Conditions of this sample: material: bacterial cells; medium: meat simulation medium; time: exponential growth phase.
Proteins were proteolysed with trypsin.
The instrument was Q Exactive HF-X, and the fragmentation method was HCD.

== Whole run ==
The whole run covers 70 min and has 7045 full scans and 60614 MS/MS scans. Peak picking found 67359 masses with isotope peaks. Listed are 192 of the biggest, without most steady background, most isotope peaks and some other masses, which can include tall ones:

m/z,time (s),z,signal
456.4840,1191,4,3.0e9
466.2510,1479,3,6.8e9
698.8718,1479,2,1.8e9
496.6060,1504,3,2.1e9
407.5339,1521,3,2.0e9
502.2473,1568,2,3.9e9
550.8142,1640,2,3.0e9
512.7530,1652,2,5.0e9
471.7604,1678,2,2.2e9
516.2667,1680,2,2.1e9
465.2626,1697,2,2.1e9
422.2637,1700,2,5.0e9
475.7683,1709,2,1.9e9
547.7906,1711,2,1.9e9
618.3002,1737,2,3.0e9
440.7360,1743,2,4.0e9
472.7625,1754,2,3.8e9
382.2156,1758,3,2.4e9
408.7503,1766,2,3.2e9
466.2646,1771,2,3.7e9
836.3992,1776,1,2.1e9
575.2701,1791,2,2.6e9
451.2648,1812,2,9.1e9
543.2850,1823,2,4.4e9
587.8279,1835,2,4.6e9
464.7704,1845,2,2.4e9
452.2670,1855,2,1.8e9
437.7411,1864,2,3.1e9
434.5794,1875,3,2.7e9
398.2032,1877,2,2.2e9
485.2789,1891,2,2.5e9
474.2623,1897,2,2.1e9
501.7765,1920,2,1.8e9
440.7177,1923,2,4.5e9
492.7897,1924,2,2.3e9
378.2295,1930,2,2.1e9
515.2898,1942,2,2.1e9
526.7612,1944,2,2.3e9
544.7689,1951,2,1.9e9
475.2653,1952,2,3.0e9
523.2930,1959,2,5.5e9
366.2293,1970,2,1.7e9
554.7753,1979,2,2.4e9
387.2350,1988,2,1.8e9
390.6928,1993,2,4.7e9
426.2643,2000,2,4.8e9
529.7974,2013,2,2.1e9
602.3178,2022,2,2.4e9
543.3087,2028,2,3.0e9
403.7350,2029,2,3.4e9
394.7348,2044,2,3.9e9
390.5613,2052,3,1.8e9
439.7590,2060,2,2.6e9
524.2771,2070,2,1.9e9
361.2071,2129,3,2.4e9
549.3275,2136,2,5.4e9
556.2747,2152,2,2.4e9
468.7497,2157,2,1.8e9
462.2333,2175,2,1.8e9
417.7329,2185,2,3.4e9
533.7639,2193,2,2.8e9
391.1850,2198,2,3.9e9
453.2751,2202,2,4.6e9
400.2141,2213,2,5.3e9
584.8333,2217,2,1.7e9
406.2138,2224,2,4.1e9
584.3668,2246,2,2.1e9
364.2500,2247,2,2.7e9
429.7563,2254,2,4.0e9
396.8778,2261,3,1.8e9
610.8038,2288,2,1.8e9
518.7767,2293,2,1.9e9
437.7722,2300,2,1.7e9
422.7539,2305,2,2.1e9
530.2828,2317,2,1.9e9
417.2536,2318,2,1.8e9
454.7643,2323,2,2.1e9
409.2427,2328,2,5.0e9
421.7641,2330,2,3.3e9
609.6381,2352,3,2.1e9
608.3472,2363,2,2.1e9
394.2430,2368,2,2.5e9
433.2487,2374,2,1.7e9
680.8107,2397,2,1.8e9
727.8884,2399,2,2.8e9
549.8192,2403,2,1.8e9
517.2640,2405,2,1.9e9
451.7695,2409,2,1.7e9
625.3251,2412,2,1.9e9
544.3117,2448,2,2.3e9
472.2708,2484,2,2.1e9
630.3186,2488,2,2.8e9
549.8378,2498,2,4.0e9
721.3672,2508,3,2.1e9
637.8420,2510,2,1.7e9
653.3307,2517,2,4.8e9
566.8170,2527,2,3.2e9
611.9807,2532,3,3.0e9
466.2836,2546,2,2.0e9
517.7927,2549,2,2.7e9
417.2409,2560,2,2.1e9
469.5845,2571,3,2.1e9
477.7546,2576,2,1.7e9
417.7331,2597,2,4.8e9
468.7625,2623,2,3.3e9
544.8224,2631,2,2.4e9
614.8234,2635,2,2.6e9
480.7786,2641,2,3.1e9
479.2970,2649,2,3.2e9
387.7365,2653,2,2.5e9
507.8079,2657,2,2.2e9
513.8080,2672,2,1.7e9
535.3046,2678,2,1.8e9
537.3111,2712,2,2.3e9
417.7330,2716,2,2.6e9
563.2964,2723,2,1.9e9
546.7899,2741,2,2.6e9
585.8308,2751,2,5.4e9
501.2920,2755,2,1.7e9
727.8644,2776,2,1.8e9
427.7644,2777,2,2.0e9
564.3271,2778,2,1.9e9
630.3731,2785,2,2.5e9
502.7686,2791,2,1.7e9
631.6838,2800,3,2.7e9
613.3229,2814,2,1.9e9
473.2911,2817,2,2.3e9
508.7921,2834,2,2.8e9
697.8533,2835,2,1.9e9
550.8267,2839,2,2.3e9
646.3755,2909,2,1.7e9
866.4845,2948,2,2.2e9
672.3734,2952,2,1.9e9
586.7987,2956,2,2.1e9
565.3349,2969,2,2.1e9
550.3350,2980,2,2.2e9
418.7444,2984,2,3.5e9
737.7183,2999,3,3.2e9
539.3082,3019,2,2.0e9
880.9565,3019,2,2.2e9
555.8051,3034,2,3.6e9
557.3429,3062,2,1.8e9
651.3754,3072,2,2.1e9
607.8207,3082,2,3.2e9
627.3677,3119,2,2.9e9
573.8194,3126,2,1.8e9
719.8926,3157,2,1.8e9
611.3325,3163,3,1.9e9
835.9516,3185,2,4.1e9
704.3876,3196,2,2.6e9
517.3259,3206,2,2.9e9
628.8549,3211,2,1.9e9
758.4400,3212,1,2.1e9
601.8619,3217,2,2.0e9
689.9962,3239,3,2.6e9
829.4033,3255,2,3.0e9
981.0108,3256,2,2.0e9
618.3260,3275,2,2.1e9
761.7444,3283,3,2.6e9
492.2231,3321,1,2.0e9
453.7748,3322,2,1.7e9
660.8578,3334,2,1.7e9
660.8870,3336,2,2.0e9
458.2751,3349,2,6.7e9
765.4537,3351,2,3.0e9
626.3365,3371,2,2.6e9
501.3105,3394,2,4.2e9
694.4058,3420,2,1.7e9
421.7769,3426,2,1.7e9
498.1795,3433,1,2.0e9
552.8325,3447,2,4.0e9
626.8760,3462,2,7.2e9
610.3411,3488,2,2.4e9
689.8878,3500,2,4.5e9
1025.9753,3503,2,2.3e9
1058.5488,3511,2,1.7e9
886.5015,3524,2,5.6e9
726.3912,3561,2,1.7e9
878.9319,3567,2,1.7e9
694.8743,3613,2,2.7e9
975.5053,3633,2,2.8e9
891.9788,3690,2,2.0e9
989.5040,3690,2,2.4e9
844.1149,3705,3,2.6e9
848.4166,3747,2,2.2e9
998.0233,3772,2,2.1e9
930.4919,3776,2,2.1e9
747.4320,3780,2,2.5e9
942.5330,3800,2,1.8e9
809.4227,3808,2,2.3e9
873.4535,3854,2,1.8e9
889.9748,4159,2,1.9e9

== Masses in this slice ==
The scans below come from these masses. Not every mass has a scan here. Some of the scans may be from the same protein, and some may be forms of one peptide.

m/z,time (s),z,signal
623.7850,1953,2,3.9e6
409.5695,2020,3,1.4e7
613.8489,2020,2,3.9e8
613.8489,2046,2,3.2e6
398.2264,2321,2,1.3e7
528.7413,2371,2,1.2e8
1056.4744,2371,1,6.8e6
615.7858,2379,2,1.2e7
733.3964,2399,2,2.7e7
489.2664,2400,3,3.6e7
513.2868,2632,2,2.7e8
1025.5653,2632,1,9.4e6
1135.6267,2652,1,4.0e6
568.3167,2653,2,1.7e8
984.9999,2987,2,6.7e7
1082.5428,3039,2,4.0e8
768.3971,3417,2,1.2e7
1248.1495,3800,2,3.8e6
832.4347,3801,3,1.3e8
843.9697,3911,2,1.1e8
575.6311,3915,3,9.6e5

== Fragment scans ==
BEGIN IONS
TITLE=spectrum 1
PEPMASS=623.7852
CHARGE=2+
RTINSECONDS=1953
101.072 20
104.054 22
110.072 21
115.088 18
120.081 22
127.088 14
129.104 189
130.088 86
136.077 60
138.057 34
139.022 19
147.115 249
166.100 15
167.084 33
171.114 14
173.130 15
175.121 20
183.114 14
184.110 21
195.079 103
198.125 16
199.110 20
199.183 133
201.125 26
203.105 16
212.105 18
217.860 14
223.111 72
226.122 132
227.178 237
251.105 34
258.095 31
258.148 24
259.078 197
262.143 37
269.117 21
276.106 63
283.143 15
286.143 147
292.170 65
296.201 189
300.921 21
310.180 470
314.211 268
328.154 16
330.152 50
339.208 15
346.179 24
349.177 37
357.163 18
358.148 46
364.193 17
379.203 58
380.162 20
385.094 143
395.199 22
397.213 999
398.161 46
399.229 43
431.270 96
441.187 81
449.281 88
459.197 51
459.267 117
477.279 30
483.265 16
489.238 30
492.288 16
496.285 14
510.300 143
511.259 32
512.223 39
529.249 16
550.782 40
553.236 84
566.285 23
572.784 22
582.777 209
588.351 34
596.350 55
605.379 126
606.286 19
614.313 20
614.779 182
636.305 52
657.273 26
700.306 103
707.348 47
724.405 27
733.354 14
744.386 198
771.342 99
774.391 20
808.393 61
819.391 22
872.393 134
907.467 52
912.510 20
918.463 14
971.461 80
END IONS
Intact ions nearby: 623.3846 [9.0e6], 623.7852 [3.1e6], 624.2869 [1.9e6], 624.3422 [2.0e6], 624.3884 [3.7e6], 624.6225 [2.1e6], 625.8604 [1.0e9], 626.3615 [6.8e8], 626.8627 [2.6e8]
Ion assignments: 101.07: a1, 104.05: imm M, 120.08: imm F, 129.10: y1-H2O, 130.09: y1-NH3, 147.12: y1, 212.11: b2-CH4SO, 258.10: b2-H2O, 259.08: b2-NH3, 262.14: y2, 276.11: b2, 349.18: y3, 357.16: b3-H2O, 358.15: b3-NH3, 459.20: b4-NH3, 483.27: b5-CH4SO, 489.24: y5-CH4SO, 529.25: b5-H2O, 553.24: y5, 614.78: prec-H2O++, 636.31: y6-CH4SO, 700.31: y6, 707.35: y7-CH4SO, 771.34: y7, 808.39: y8-CH4SO, 872.39: y8, 907.47: y9-CH4SO, 971.46: y9
Candidate: QM(ox)VTAFGM(ox)SDK [very strong]
From: ATP-dependent zinc metalloprotease FtsH (ftsH, A0A9Q3SWY9)

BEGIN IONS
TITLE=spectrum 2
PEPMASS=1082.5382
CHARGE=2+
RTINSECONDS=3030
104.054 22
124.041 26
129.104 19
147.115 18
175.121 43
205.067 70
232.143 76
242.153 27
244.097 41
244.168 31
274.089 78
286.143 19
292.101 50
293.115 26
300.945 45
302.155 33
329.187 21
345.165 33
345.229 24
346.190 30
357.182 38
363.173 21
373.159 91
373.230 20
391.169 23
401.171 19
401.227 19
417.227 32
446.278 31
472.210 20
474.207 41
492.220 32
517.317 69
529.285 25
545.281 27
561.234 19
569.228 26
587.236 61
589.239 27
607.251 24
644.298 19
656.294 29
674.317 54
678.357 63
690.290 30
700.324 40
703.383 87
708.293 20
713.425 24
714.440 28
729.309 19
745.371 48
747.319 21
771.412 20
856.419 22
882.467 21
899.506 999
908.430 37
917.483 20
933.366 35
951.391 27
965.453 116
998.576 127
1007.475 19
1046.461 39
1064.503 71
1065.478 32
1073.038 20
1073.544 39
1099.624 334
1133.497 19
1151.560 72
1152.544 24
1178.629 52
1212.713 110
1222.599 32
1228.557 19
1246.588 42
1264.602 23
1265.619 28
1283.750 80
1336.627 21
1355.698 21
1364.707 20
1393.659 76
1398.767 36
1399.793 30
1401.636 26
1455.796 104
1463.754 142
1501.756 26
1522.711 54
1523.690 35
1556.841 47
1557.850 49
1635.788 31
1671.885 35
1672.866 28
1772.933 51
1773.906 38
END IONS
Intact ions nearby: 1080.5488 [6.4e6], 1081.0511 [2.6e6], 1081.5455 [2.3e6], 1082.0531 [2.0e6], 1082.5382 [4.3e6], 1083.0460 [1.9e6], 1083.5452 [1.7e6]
Ion assignments: 104.05: imm M, 175.12: y1, 302.16: b3, 346.19: y3, 373.23: a4, 401.23: b4, 417.23: y4, 529.29: b5, 545.28: y5, 674.32: y6, 745.37: y7, 771.41: b7, 908.43: y8, 965.45: y9, 1064.50: y10, 1073.54: prec-H2O++, 1151.56: y11, 1222.60: y12, 1336.63: y13, 1393.66: y14, 1522.71: y15, 1635.79: y16
Candidate: LGMVQLEGNASVGYAEQAGNR [very strong]
From: ATP-dependent zinc metalloprotease FtsH (ftsH, A0A9Q3SWY9)
Likely interfering peptide: DAGIDDLPTSPTYEQVTAAAK [z=2] - 147.12: y1, 244.10: b3, 357.18: b4, 472.21: b5, 587.24: b6, 700.32: b7, 1463.75: y14

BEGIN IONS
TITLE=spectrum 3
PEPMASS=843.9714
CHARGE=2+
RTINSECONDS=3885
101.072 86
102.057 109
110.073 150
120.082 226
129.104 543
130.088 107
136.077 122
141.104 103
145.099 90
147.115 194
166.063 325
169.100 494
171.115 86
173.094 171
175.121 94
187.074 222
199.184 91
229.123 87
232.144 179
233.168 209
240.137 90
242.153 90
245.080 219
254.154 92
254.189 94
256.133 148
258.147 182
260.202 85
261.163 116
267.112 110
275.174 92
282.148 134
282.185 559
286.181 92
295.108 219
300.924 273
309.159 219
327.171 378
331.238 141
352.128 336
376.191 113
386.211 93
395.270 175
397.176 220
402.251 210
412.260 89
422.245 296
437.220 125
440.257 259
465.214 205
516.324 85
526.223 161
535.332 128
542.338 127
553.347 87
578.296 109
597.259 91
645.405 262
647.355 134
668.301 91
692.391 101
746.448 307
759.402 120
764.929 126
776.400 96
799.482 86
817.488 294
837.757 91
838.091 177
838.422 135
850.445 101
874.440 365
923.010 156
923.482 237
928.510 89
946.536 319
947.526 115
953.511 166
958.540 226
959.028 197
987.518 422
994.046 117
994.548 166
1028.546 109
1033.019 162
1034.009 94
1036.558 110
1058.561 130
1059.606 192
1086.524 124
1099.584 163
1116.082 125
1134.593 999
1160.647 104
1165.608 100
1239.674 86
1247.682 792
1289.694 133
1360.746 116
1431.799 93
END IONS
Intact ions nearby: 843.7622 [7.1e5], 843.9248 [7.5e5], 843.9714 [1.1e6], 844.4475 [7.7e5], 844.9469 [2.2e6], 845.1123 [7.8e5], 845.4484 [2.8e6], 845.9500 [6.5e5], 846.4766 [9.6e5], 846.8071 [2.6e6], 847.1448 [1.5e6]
Ion assignments: 102.06: imm E, 120.08: imm F, 175.12: y1, 232.14: y2, 240.14: internal-APA, 256.13: b3, 282.19: internal-PAI, 309.16: b4-H2O, 327.17: b4, 376.19: internal-FID, 395.27: internal-PAII, 402.25: y4, 412.26: a5, 422.25: b5-H2O, 440.26: b5, 535.33: b6-H2O, 542.34: internal-PAIIF, 553.35: b6, 759.40: y7, 764.93: y14++, 874.44: y8, 987.52: y9, 1134.59: y10, 1247.68: y11, 1431.80: y13
Candidate: SAPAIIFIDEIDAVGR [very strong]
From: ATP-dependent zinc metalloprotease FtsH (ftsH, A0A9Q3SWY9)

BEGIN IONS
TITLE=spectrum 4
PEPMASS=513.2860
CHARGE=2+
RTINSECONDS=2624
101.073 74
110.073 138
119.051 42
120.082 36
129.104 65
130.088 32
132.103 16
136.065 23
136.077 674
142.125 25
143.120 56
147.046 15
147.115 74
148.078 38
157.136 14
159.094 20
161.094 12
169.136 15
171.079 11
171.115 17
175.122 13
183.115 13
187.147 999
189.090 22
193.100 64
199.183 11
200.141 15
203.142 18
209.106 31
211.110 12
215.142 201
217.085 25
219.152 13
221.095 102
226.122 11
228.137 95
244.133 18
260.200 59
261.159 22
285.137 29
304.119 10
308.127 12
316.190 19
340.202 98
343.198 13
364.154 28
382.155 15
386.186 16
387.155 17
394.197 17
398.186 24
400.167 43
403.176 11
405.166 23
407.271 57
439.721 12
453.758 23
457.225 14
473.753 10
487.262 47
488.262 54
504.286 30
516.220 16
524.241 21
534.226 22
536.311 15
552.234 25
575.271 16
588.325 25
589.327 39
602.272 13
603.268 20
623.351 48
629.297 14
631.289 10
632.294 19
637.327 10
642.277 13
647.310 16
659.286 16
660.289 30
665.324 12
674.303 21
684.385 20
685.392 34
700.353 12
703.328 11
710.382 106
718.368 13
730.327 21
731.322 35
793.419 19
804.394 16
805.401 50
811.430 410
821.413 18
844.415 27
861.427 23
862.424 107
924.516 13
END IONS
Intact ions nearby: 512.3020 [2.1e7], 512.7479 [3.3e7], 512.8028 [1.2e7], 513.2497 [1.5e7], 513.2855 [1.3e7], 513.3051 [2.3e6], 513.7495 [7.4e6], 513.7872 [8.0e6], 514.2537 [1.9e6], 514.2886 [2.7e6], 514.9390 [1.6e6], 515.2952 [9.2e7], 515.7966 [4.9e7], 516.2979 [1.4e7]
Ion assignments: 120.08: imm F, 129.10: y1-H2O, 130.09: y1-NH3, 147.12: y1, 161.09: internal-TS-CO, 171.08: internal-TS-H2O, 187.15: a2, 189.09: internal-TS, 215.14: b2, 217.09: internal-SE, 260.20: y2, 304.12: internal-SSE, 316.19: b3, 364.15: internal-SEF, 405.17: internal-TSSE, 407.27: y3, 453.76: y8-H2O++, 504.29: prec-H2O++, 536.31: y4, 623.35: y5, 710.38: y6, 793.42: y7-H2O, 811.43: y7, 924.52: y8
Candidate: TLTSSEFLK [very strong]
From: ATP-dependent zinc metalloprotease FtsH (ftsH, A0A9Q3SWY9)

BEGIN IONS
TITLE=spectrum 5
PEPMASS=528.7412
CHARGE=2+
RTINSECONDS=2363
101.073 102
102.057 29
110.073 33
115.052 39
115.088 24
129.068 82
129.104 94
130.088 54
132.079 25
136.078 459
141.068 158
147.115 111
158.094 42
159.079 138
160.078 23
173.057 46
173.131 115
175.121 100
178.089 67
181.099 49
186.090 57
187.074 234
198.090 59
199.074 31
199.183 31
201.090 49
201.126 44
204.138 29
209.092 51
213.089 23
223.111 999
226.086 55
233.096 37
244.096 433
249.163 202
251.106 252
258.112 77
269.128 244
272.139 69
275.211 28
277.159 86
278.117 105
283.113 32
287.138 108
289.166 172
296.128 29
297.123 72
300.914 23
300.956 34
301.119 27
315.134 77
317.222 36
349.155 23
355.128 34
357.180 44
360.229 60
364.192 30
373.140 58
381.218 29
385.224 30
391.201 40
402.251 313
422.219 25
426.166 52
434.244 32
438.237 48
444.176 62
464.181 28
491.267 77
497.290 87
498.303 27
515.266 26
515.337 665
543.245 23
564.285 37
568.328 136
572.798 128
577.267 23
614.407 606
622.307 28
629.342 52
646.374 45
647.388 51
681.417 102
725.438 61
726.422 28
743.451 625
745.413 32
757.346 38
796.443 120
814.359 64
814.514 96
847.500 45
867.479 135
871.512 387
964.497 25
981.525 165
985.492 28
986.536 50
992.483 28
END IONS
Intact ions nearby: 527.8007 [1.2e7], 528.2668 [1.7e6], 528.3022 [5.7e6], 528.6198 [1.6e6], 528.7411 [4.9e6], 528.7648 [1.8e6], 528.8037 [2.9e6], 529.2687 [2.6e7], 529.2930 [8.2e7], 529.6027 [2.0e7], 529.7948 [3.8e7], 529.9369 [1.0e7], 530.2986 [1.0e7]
Ion assignments: 101.07: imm Q, 115.05: b2, 129.10: y1-H2O, 130.09: y1-NH3, 147.12: y1, 204.14: y2, 226.09: b3-NH3, 438.24: y4, 757.35: y7, 814.36: y8
Candidate: GGQGGMMSFGK [strong]
From: ATP-dependent zinc metalloprotease FtsH (ftsH, A0A9Q3SWY9)

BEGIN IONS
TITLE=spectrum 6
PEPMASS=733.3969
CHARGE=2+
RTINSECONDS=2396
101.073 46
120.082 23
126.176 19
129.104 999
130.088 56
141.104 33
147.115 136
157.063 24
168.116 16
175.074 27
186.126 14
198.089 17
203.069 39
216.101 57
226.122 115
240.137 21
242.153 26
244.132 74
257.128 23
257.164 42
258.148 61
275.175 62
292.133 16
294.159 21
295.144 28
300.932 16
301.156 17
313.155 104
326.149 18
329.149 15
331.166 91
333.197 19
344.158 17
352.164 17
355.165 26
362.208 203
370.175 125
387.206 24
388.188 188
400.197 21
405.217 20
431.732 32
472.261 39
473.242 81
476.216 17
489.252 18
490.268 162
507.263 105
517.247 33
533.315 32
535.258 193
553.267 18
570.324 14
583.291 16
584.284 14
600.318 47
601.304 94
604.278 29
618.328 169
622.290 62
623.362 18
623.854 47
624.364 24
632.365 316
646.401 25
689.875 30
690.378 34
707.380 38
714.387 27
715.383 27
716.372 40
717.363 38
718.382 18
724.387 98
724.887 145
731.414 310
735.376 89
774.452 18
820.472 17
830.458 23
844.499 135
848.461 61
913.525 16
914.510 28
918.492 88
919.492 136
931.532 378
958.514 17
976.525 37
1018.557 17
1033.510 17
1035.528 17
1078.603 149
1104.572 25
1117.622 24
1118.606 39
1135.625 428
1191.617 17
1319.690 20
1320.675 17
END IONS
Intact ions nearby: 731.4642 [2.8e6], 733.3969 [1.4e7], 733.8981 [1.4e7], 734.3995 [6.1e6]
Ion assignments: 101.07: imm Q, 120.08: imm F, 129.10: y1-H2O, 130.09: y1-NH3, 147.12: y1, 175.07: a2, 186.13: internal-KG, 198.09: internal-QS-H2O, 203.07: b2, 216.10: internal-QS, 242.15: internal-LQ, 244.13: internal-DK, 257.13: internal-QQ, 257.16: y2-H2O, 258.15: y2-NH3, 275.18: y2, 292.13: internal-GFS, 301.16: internal-DKG, 313.16: b3-H2O, 331.17: b3, 333.20: internal-KGF, 362.21: y3, 370.18: b4-H2O, 388.19: b4, 405.22: internal-GFSI, 472.26: y4-H2O, 473.24: y4-NH3, 490.27: y4, 507.26: a5, 517.25: b5-H2O, 535.26: b5, 600.32: y5-H2O, 601.30: y5-NH3, 604.28: b6-H2O, 618.33: y5, 622.29: b6, 623.36: y11-H2O++, 623.85: y11-NH3++, 632.37: y11++, 689.88: y12++, 690.38: y12++ M+1, 707.38: a7, 714.39: y6-NH3, 717.36: b7-H2O, 724.39: prec-H2O++, 724.89: prec-NH3++, 731.41: y6, 735.38: b7, 820.47: a8, 830.46: b8-H2O, 844.50: y7, 848.46: b8, 913.53: y8-H2O, 914.51: y8-NH3, 931.53: y8, 958.51: b9-H2O, 976.53: b9, 1078.60: y9, 1104.57: b10, 1117.62: y10-H2O, 1118.61: y10-NH3, 1135.63: y10, 1191.62: b11
Candidate: SDKGFSILQQSQK [very strong]
From: ATP-dependent zinc metalloprotease FtsH (ftsH, A0A9Q3SWY9)

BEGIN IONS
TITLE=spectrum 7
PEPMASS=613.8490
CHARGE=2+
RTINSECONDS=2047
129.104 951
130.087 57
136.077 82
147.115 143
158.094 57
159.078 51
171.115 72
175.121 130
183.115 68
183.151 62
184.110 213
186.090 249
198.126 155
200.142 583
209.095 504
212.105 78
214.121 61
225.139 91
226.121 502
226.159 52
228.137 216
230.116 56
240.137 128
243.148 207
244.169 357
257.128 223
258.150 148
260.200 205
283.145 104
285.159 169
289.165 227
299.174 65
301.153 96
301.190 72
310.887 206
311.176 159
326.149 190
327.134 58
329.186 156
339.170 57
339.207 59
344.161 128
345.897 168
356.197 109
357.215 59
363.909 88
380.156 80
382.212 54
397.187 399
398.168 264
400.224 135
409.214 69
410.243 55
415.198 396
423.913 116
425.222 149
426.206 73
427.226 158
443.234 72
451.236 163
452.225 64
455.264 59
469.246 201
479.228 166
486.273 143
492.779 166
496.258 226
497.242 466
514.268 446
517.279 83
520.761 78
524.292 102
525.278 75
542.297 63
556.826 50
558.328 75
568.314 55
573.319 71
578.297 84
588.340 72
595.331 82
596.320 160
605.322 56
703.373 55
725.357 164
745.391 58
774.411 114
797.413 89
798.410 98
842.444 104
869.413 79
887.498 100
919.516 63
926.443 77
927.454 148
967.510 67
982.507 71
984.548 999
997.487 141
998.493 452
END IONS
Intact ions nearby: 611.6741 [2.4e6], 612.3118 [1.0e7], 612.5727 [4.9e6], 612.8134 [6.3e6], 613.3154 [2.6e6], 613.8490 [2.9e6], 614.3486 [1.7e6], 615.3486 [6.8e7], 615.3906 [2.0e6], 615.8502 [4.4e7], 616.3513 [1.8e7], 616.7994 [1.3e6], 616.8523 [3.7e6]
Ion assignments: 129.10: y1-H2O, 130.09: y1-NH3, 147.12: y1, 225.14: b2-H2O, 226.12: b2-NH3, 243.15: b2, 260.20: y2, 311.18: b6-H2O++, 357.22: y3-H2O, 492.78: y9++, 556.83: y10++, 588.34: y5, 703.37: y6, 774.41: y7, 887.50: y8, 984.55: y9
Candidate: NKPLADNVDLK [very strong]
From: ATP-dependent zinc metalloprotease FtsH (ftsH, A0A9Q3SWY9)

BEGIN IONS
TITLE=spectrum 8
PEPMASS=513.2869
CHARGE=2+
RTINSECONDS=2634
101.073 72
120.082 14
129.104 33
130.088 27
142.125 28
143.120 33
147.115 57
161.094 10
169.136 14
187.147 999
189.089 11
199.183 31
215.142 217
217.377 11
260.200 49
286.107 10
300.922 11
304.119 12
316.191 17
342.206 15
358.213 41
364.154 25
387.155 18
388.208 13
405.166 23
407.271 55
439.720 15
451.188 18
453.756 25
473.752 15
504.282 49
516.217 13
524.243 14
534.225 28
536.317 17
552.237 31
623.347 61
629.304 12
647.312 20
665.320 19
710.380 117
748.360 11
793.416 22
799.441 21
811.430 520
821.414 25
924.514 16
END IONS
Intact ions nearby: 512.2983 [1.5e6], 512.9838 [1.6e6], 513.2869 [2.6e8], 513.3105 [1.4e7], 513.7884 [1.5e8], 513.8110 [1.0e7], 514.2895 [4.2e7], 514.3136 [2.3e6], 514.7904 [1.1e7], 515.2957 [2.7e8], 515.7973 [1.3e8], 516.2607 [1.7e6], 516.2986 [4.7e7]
Same precursor as scan 4 and at about the same time. The peaks in common include that scan's y1, y2, y3, y4, y5, y6, y7 and y8.
Ion assignments: 120.08: imm F, 129.10: y1-H2O, 130.09: y1-NH3, 147.12: y1, 161.09: internal-TS-CO, 187.15: a2, 189.09: internal-TS, 215.14: b2, 260.20: y2, 286.11: internal-SSE-H2O, 304.12: internal-SSE, 316.19: b3, 364.15: internal-SEF, 405.17: internal-TSSE, 407.27: y3, 451.19: internal-SSEF, 453.76: y8-H2O++, 504.28: prec-H2O++, 536.32: y4, 623.35: y5, 710.38: y6, 748.36: b7-H2O, 793.42: y7-H2O, 811.43: y7, 924.51: y8
Candidate: TLTSSEFLK [very strong]
From: ATP-dependent zinc metalloprotease FtsH (ftsH, A0A9Q3SWY9)

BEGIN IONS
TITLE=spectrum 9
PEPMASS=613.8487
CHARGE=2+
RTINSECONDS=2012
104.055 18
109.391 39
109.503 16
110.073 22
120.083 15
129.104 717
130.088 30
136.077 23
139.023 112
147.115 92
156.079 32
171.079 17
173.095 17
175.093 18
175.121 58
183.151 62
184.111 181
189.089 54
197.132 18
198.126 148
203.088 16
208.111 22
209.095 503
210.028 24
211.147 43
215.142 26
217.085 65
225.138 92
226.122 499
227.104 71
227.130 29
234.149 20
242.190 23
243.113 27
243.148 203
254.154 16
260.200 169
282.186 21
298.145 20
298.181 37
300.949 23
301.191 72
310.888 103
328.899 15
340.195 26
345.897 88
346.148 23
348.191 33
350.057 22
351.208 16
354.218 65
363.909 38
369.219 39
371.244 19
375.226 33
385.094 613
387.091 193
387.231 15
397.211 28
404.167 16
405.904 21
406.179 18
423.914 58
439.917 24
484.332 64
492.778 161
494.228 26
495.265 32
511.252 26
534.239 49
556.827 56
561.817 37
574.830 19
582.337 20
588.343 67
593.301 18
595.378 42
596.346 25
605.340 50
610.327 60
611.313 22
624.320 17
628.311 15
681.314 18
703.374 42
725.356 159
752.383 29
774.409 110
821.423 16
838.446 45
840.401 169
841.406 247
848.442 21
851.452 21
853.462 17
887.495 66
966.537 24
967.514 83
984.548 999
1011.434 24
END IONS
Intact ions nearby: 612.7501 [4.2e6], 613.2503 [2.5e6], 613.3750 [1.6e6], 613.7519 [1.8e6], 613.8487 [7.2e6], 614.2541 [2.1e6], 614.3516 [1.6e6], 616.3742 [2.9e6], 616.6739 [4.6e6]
Same precursor as scan 7. The peaks in common include that scan's y2, y5, y6, y7, y8, y9, y9++ and y10++.
Ion assignments: 129.10: y1-H2O, 130.09: y1-NH3, 147.12: y1, 225.14: b2-H2O, 226.12: b2-NH3, 242.19: y2-H2O, 243.15: b2, 254.15: b5-NH3++, 260.20: y2, 282.19: internal-PLA, 375.23: y3, 397.21: internal-PLAD, 492.78: y9++, 556.83: y10++, 588.34: y5, 605.34: prec-NH3++, 610.33: internal-PLADNV, 703.37: y6, 774.41: y7, 887.50: y8, 966.54: y9-H2O, 967.51: y9-NH3, 984.55: y9
Candidate: NKPLADNVDLK [very strong]
From: ATP-dependent zinc metalloprotease FtsH (ftsH, A0A9Q3SWY9)

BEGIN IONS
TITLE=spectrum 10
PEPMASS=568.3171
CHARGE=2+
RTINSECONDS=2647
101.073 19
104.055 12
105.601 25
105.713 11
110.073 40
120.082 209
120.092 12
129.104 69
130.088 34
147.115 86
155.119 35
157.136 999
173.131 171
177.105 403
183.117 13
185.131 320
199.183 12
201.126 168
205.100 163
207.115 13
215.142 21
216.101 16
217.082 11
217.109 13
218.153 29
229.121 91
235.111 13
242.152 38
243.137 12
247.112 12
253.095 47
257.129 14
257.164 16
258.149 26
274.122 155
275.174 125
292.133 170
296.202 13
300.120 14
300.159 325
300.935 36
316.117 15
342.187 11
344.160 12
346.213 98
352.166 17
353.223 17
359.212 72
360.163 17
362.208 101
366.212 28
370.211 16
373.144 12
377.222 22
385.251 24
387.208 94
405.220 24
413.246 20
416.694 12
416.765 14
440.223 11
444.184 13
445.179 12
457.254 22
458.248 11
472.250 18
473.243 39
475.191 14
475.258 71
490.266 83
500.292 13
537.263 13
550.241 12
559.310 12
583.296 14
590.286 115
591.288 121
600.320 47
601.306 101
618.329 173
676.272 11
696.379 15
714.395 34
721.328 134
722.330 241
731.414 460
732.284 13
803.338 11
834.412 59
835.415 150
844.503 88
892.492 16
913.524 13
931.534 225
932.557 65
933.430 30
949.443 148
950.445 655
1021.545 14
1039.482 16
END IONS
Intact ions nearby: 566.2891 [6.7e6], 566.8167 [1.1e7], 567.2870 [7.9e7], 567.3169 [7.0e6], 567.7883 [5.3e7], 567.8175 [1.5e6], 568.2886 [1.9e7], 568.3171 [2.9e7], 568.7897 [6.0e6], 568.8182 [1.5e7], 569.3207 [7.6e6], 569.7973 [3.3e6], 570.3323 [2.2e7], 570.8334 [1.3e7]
Relative to scan 6, the neutral mass is about 330.16 Da lighter. Recurring here: scan 6's y1, y2, y3, y4, y5, y6, y7 and y8. Shifted by that mass: that scan's b5 to 205.10 (b2 here), b6 to 292.13 (b3 here), b7 to 405.22 (b4 here).
Ion assignments: 101.07: imm Q, 120.08: imm F, 129.10: y1-H2O, 130.09: y1-NH3, 147.12: y1, 177.11: a2, 205.10: b2, 257.16: y2-H2O, 258.15: y2-NH3, 274.12: b3-H2O, 275.17: y2, 292.13: b3, 344.16: internal-QQS, 362.21: y3, 366.21: y6++, 370.21: internal-LQQ, 377.22: a4, 387.21: b4-H2O, 405.22: b4, 473.24: y4-NH3, 490.27: y4, 500.29: b5-H2O, 559.31: prec-H2O++, 600.32: y5-H2O, 601.31: y5-NH3, 618.33: y5, 714.40: y6-NH3, 731.41: y6, 844.50: y7, 913.52: y8-H2O, 931.53: y8
Candidate: GFSILQQSQK [very strong]
From: ATP-dependent zinc metalloprotease FtsH (ftsH, A0A9Q3SWY9)
Likely interfering peptide: AIDLMDEAGAK [z=2] - 185.13: b2, 218.15: y2, 300.16: b3, 346.21: y4, 413.25: b4, 475.26: y5, 590.29: y6, 721.33: y7, 834.41: y8, 949.44: y9

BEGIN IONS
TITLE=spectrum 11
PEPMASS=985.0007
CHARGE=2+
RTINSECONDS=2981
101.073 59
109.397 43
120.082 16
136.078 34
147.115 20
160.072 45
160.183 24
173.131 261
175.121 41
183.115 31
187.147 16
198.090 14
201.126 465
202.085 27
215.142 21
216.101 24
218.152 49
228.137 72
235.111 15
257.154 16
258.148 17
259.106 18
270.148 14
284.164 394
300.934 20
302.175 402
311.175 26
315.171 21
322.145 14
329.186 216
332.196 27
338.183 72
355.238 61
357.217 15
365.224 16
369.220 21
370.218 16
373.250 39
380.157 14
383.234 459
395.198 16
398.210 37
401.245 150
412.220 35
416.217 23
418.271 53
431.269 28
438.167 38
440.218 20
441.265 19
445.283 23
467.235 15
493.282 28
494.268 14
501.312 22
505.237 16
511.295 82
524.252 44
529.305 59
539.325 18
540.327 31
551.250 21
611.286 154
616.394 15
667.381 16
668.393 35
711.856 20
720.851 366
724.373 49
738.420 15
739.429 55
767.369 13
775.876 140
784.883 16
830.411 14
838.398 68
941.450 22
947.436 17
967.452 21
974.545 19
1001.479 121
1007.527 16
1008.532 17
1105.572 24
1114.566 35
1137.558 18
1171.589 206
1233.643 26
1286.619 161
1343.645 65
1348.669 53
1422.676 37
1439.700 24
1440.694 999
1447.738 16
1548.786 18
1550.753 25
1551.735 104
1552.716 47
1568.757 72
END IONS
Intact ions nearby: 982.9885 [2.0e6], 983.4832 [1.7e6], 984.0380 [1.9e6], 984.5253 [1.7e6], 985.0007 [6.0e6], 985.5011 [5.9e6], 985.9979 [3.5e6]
Ion assignments: 101.07: imm Q, 136.08: imm Y, 173.13: a2, 175.12: y1, 183.12: b2-H2O, 187.15: internal-IT-CO, 201.13: b2, 215.14: internal-IT, 228.14: internal-VQ, 258.15: internal-ISG, 284.16: b3-H2O, 302.18: b3, 311.18: internal-TVQ-H2O, 315.17: internal-NIS, 329.19: internal-TVQ, 338.18: y2, 373.25: a4, 383.23: b4-H2O, 401.25: b4, 440.22: internal-PGN(deam)GI, 467.24: y3, 501.31: a5, 511.30: b5-H2O, 524.25: y4, 529.31: b5, 611.29: y5, 720.85: y13++, 724.37: y6, 775.88: y14-H2O++, 784.88: y14++, 838.40: b9-NH3, 1001.48: y8, 1114.57: y9, 1171.59: y10, 1286.62: y11, 1343.65: y12, 1422.68: y13-H2O, 1440.69: y13, 1550.75: y14-H2O, 1551.74: y14-NH3, 1568.76: y14
Candidate: SITVQPGN(deam)GIYNISGEYR [very strong]
From: ATP-dependent zinc metalloprotease FtsH (ftsH, A0A9Q3SWY9)

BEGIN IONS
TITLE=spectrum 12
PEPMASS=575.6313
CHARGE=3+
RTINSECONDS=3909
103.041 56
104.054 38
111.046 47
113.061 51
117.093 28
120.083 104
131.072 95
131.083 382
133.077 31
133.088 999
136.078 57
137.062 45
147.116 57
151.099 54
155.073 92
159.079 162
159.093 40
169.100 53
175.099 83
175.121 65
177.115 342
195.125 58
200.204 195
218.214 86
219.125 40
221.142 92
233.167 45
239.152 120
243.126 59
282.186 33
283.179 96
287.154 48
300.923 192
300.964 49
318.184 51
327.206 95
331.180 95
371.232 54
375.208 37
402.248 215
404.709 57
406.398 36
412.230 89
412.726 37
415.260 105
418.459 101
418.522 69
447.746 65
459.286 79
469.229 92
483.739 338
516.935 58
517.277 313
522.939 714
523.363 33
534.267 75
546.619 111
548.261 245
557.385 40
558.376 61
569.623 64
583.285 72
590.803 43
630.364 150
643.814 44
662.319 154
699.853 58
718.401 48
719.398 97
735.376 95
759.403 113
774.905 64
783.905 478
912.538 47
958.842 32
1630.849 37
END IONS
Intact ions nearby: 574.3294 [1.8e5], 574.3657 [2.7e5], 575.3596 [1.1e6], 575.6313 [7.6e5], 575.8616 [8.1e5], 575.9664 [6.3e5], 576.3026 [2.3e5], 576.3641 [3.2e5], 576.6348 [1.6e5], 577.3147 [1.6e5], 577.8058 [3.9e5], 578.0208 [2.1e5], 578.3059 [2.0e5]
Compared with scan 3, the neutral mass is about 37.94 Da heavier. Recurring here: that scan's y1, y4 and y7. Moved by the same mass, divided by the ion's charge: that scan's y14++ to 783.91.
Ion assignments: 120.08: imm F, 131.08: a2, 159.08: b2, 175.12: y1, 282.19: internal-PAI, 402.25: y4, 517.28: y5, 522.94: y14+++, 546.62: y15+++, 569.62: prec-H2O+++, 630.36: y6, 699.85: y12++, 735.38: y13++, 759.40: y7, 774.91: y14-H2O++, 783.91: y14++
Candidate: SAPAIIFIDEIDAVGR with a calcium ion in place of two protons (+37.947 Da); the site is not settled [strong]
From: ATP-dependent zinc metalloprotease FtsH (ftsH, A0A9Q3SWY9)

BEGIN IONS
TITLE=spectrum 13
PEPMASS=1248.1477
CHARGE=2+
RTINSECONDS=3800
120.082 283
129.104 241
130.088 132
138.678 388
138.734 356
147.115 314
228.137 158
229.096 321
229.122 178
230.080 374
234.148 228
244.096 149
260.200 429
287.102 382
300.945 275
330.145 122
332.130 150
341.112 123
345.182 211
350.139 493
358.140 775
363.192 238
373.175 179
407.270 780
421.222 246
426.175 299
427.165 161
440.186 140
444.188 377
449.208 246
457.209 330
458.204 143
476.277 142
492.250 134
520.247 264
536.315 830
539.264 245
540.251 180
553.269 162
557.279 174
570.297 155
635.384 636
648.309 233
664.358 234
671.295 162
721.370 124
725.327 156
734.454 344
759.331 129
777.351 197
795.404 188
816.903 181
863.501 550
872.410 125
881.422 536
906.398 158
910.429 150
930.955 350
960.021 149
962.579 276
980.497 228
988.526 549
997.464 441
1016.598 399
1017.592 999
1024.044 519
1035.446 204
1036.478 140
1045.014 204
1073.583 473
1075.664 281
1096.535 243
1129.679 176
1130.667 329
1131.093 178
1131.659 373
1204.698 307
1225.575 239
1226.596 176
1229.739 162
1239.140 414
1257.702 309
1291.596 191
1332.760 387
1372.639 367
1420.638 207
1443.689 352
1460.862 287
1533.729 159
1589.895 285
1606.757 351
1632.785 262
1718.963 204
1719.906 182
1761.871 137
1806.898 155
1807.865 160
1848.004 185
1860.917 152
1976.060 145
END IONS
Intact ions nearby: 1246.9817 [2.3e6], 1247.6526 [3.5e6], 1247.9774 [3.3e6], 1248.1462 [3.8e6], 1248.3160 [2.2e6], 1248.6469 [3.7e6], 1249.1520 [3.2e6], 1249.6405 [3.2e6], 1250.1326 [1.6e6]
Ion assignments: 120.08: imm F, 129.10: y1-H2O, 130.09: y1-NH3, 147.12: y1, 228.14: internal-VAG, 229.12: internal-VE, 260.20: y2, 332.13: b3-H2O, 350.14: b3, 373.18: internal-SDVA, 407.27: y3, 449.21: b4, 492.25: a5, 520.25: b5, 536.32: y4, 635.38: y5, 648.31: b7, 734.45: y6, 759.33: b8-H2O, 777.35: b8, 816.90: b15++, 863.50: y7, 872.41: b16-H2O++, 881.42: b16++, 906.40: b9, 930.96: b17++, 960.02: y16++, 962.58: y8, 980.50: b18++, 988.53: y17++, 1024.04: y18++, 1035.45: b10, 1045.01: b19++, 1073.58: y19++, 1075.66: y9, 1131.09: y20++, 1204.70: y10, 1239.14: prec-H2O++, 1291.60: b12, 1332.76: y11, 1420.64: b13, 1460.86: y12, 1533.73: b14, 1589.90: y13, 1632.79: b15, 1848.00: y15, 1860.92: b17, 1976.06: y17
Candidate: FSDVAGAEEEKQELVEVVEFLK [very strong]
From: ATP-dependent zinc metalloprotease FtsH (ftsH, A0A9Q3SWY9)

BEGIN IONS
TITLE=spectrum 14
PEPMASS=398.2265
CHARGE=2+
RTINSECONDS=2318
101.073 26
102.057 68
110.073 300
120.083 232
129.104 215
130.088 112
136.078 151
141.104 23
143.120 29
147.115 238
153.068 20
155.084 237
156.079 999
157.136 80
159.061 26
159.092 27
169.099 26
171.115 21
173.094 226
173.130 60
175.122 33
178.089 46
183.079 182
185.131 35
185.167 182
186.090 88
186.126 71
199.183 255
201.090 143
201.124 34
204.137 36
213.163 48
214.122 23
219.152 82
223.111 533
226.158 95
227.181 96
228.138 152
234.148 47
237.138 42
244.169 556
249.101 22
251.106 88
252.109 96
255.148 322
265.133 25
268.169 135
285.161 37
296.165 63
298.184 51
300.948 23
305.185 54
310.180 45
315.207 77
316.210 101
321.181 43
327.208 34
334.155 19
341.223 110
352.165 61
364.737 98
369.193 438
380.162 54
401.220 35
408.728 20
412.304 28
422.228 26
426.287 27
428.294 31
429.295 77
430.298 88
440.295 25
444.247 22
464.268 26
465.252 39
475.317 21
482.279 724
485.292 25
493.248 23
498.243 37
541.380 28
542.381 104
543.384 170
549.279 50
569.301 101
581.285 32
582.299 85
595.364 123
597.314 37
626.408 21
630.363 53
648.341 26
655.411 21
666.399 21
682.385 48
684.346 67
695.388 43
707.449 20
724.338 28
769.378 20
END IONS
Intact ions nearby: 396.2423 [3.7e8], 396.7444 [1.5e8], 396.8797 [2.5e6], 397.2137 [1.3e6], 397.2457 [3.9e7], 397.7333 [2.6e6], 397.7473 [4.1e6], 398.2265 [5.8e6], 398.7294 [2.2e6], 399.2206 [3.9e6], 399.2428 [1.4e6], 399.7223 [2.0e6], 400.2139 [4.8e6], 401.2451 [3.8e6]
Ion assignments: 102.06: a1, 110.07: imm H, 156.08: y1, 173.09: a2, 183.08: b2-H2O, 201.09: b2, 237.14: y2-H2O, 255.15: y2, 296.17: b3-H2O, 298.18: y5++, 327.21: internal-LNV, 341.22: internal-ILN, 352.17: y3-NH3, 369.19: y3, 440.30: internal-ILNV, 464.27: y4-H2O, 465.25: y4-NH3, 482.28: y4, 595.36: y5, 666.40: y6
Candidate: EAILNVH [very strong]
From: ATP-dependent zinc metalloprotease FtsH (ftsH, A0A9Q3SWY9)

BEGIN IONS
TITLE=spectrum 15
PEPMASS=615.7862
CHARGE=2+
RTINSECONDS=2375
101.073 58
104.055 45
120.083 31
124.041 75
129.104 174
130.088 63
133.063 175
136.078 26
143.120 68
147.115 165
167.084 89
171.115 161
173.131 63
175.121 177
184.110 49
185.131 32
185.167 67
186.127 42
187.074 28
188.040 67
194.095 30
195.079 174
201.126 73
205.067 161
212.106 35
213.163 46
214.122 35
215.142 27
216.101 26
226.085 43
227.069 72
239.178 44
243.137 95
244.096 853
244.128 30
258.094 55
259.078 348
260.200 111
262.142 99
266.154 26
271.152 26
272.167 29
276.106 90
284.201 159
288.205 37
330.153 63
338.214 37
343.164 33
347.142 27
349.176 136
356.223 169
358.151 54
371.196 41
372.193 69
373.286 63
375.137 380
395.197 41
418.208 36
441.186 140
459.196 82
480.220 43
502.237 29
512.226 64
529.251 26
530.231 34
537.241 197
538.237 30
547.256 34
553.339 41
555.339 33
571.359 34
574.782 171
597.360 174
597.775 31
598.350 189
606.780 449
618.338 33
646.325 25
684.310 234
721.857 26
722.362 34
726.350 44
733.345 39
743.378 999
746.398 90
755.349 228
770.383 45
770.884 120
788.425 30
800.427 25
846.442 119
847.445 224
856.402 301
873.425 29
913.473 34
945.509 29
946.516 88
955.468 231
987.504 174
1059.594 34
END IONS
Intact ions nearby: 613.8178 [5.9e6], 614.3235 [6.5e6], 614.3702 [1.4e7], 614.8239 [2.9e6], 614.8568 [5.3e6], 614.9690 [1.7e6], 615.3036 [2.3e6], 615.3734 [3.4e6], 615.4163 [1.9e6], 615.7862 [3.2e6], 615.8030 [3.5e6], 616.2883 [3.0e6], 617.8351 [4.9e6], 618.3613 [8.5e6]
Against scan 1, this peptide measures about 16.00 Da lighter. Recurring here: that scan's b2, y1, y2 and y3. Moved by the same mass: that scan's y5 to 537.24, y6 to 684.31, y7 to 755.35, y8 to 856.40, y9 to 955.47.
Ion assignments: 101.07: a1, 104.06: imm M, 120.08: imm F, 129.10: y1-H2O, 130.09: y1-NH3, 147.12: y1, 212.11: b2-CH4SO, 244.13: y2-H2O, 258.09: b2-H2O, 259.08: b2-NH3, 262.14: y2, 276.11: b2, 349.18: y3, 358.15: b3-NH3, 459.20: b4-NH3, 480.22: y4, 529.25: b5-H2O, 530.23: b5-NH3, 537.24: y5, 547.26: b5, 606.78: prec-H2O++, 684.31: y6, 733.35: b7-H2O, 755.35: y7, 856.40: y8, 955.47: y9
Candidate: QM(ox)VTAFGMSDK [very strong]
From: ATP-dependent zinc metalloprotease FtsH (ftsH, A0A9Q3SWY9)

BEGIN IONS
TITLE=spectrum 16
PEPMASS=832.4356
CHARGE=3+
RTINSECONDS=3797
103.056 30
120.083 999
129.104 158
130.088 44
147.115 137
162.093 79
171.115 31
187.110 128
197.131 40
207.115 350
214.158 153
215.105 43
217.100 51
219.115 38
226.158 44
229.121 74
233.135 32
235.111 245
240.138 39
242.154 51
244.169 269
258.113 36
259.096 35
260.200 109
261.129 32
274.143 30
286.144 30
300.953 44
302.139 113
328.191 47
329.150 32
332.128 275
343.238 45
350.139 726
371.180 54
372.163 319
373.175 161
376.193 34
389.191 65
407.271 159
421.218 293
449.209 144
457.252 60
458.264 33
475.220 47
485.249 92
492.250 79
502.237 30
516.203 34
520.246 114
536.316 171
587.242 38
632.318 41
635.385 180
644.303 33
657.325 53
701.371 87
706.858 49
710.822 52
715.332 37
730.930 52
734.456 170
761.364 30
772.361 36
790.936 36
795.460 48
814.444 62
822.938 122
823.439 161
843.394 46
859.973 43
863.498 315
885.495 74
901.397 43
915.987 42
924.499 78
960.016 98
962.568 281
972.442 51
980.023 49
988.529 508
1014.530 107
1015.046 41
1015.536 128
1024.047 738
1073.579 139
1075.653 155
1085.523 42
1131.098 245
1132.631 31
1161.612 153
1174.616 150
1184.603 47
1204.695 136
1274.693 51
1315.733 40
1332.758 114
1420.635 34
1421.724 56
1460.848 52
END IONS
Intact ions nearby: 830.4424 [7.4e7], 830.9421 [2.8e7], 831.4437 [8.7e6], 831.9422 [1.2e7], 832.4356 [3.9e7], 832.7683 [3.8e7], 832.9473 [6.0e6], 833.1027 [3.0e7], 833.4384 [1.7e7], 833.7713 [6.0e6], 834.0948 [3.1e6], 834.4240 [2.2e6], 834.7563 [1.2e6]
The same neutral mass as scan 13, in a different charge state and at about the same time. The peaks in common include scan 13's y10, y11, y12, y16++, y17++, y18++, y19++ and y20++.
Ion assignments: 120.08: imm F, 129.10: y1-H2O, 130.09: y1-NH3, 147.12: y1, 171.12: internal-VA, 187.11: internal-DV-CO, 207.12: a2, 215.11: internal-DV, 217.10: b2-H2O, 229.12: internal-VE, 235.11: b2, 258.11: internal-QE, 259.10: internal-EE, 260.20: y2, 286.14: internal-DVA, 302.14: internal-SDV, 328.19: internal-VEV, 329.15: internal-AGAE, 332.13: b3-H2O, 350.14: b3, 373.18: internal-SDVA, 376.19: internal-VEF, 407.27: y3, 449.21: b4, 492.25: a5, 502.24: b5-H2O, 520.25: b5, 536.32: y4, 635.39: y5, 710.82: b13++, 730.93: y12++, 734.46: y6, 795.46: y13++, 859.97: y14++, 863.50: y7, 915.99: y15-NH3++, 924.50: y15++, 960.02: y16++, 962.57: y8, 980.02: y17-NH3++, 988.53: y17++, 1015.05: y18-H2O++, 1015.54: y18-NH3++, 1024.05: y18++, 1073.58: y19++, 1075.65: y9, 1131.10: y20++, 1174.62: y21++, 1204.70: y10, 1315.73: y11-NH3, 1332.76: y11, 1420.64: b13, 1460.85: y12
Candidate: FSDVAGAEEEKQELVEVVEFLK [very strong]
From: ATP-dependent zinc metalloprotease FtsH (ftsH, A0A9Q3SWY9)
Likely interfering peptide: QIM(ox)IFEALGWDVPK [z=2] - 242.15: b2, 244.17: y2, 343.24: y3, 389.19: b3, 458.26: y4, 701.37: y6, 885.50: y8, 1161.61: y10, 1274.69: y11, 1421.72: y12

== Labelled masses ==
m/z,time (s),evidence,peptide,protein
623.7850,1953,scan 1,QM(ox)VTAFGM(ox)SDK,ftsH
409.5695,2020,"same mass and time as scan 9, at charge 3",NKPLADNVDLK,ftsH
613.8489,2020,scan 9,NKPLADNVDLK,ftsH
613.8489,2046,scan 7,NKPLADNVDLK,ftsH
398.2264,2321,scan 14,EAILNVH,ftsH
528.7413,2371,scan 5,GGQGGMMSFGK,ftsH
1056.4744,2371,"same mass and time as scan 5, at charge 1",GGQGGMMSFGK,ftsH
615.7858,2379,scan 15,QM(ox)VTAFGMSDK,ftsH
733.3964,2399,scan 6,SDKGFSILQQSQK,ftsH
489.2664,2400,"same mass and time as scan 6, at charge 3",SDKGFSILQQSQK,ftsH
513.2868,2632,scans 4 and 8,TLTSSEFLK,ftsH
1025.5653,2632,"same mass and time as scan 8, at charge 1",TLTSSEFLK,ftsH
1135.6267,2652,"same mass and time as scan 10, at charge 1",GFSILQQSQK,ftsH
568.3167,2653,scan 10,GFSILQQSQK,ftsH
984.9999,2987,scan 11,SITVQPGN(deam)GIYNISGEYR,ftsH
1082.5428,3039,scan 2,LGMVQLEGNASVGYAEQAGNR,ftsH
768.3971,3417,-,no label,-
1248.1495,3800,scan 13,FSDVAGAEEEKQELVEVVEFLK,ftsH
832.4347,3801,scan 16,FSDVAGAEEEKQELVEVVEFLK,ftsH
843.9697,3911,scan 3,SAPAIIFIDEIDAVGR,ftsH
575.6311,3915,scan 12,"SAPAIIFIDEIDAVGR plus a calcium ion in place of two protons (+37.947 Da), site not determined",ftsH

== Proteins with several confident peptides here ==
- Scans 1, 2, 3, 4, 5, 6, 7, 8, 9, 10, 11, 12, 13, 14, 15 and 16: 11 peptides of ATP-dependent zinc metalloprotease FtsH (ftsH, A0A9Q3SWY9). These scans cover residues 40-48, 57-74, 81-93, 161-171, 186-207, 278-293, 363-369, 372-382 and 535-566 of its 695 residues.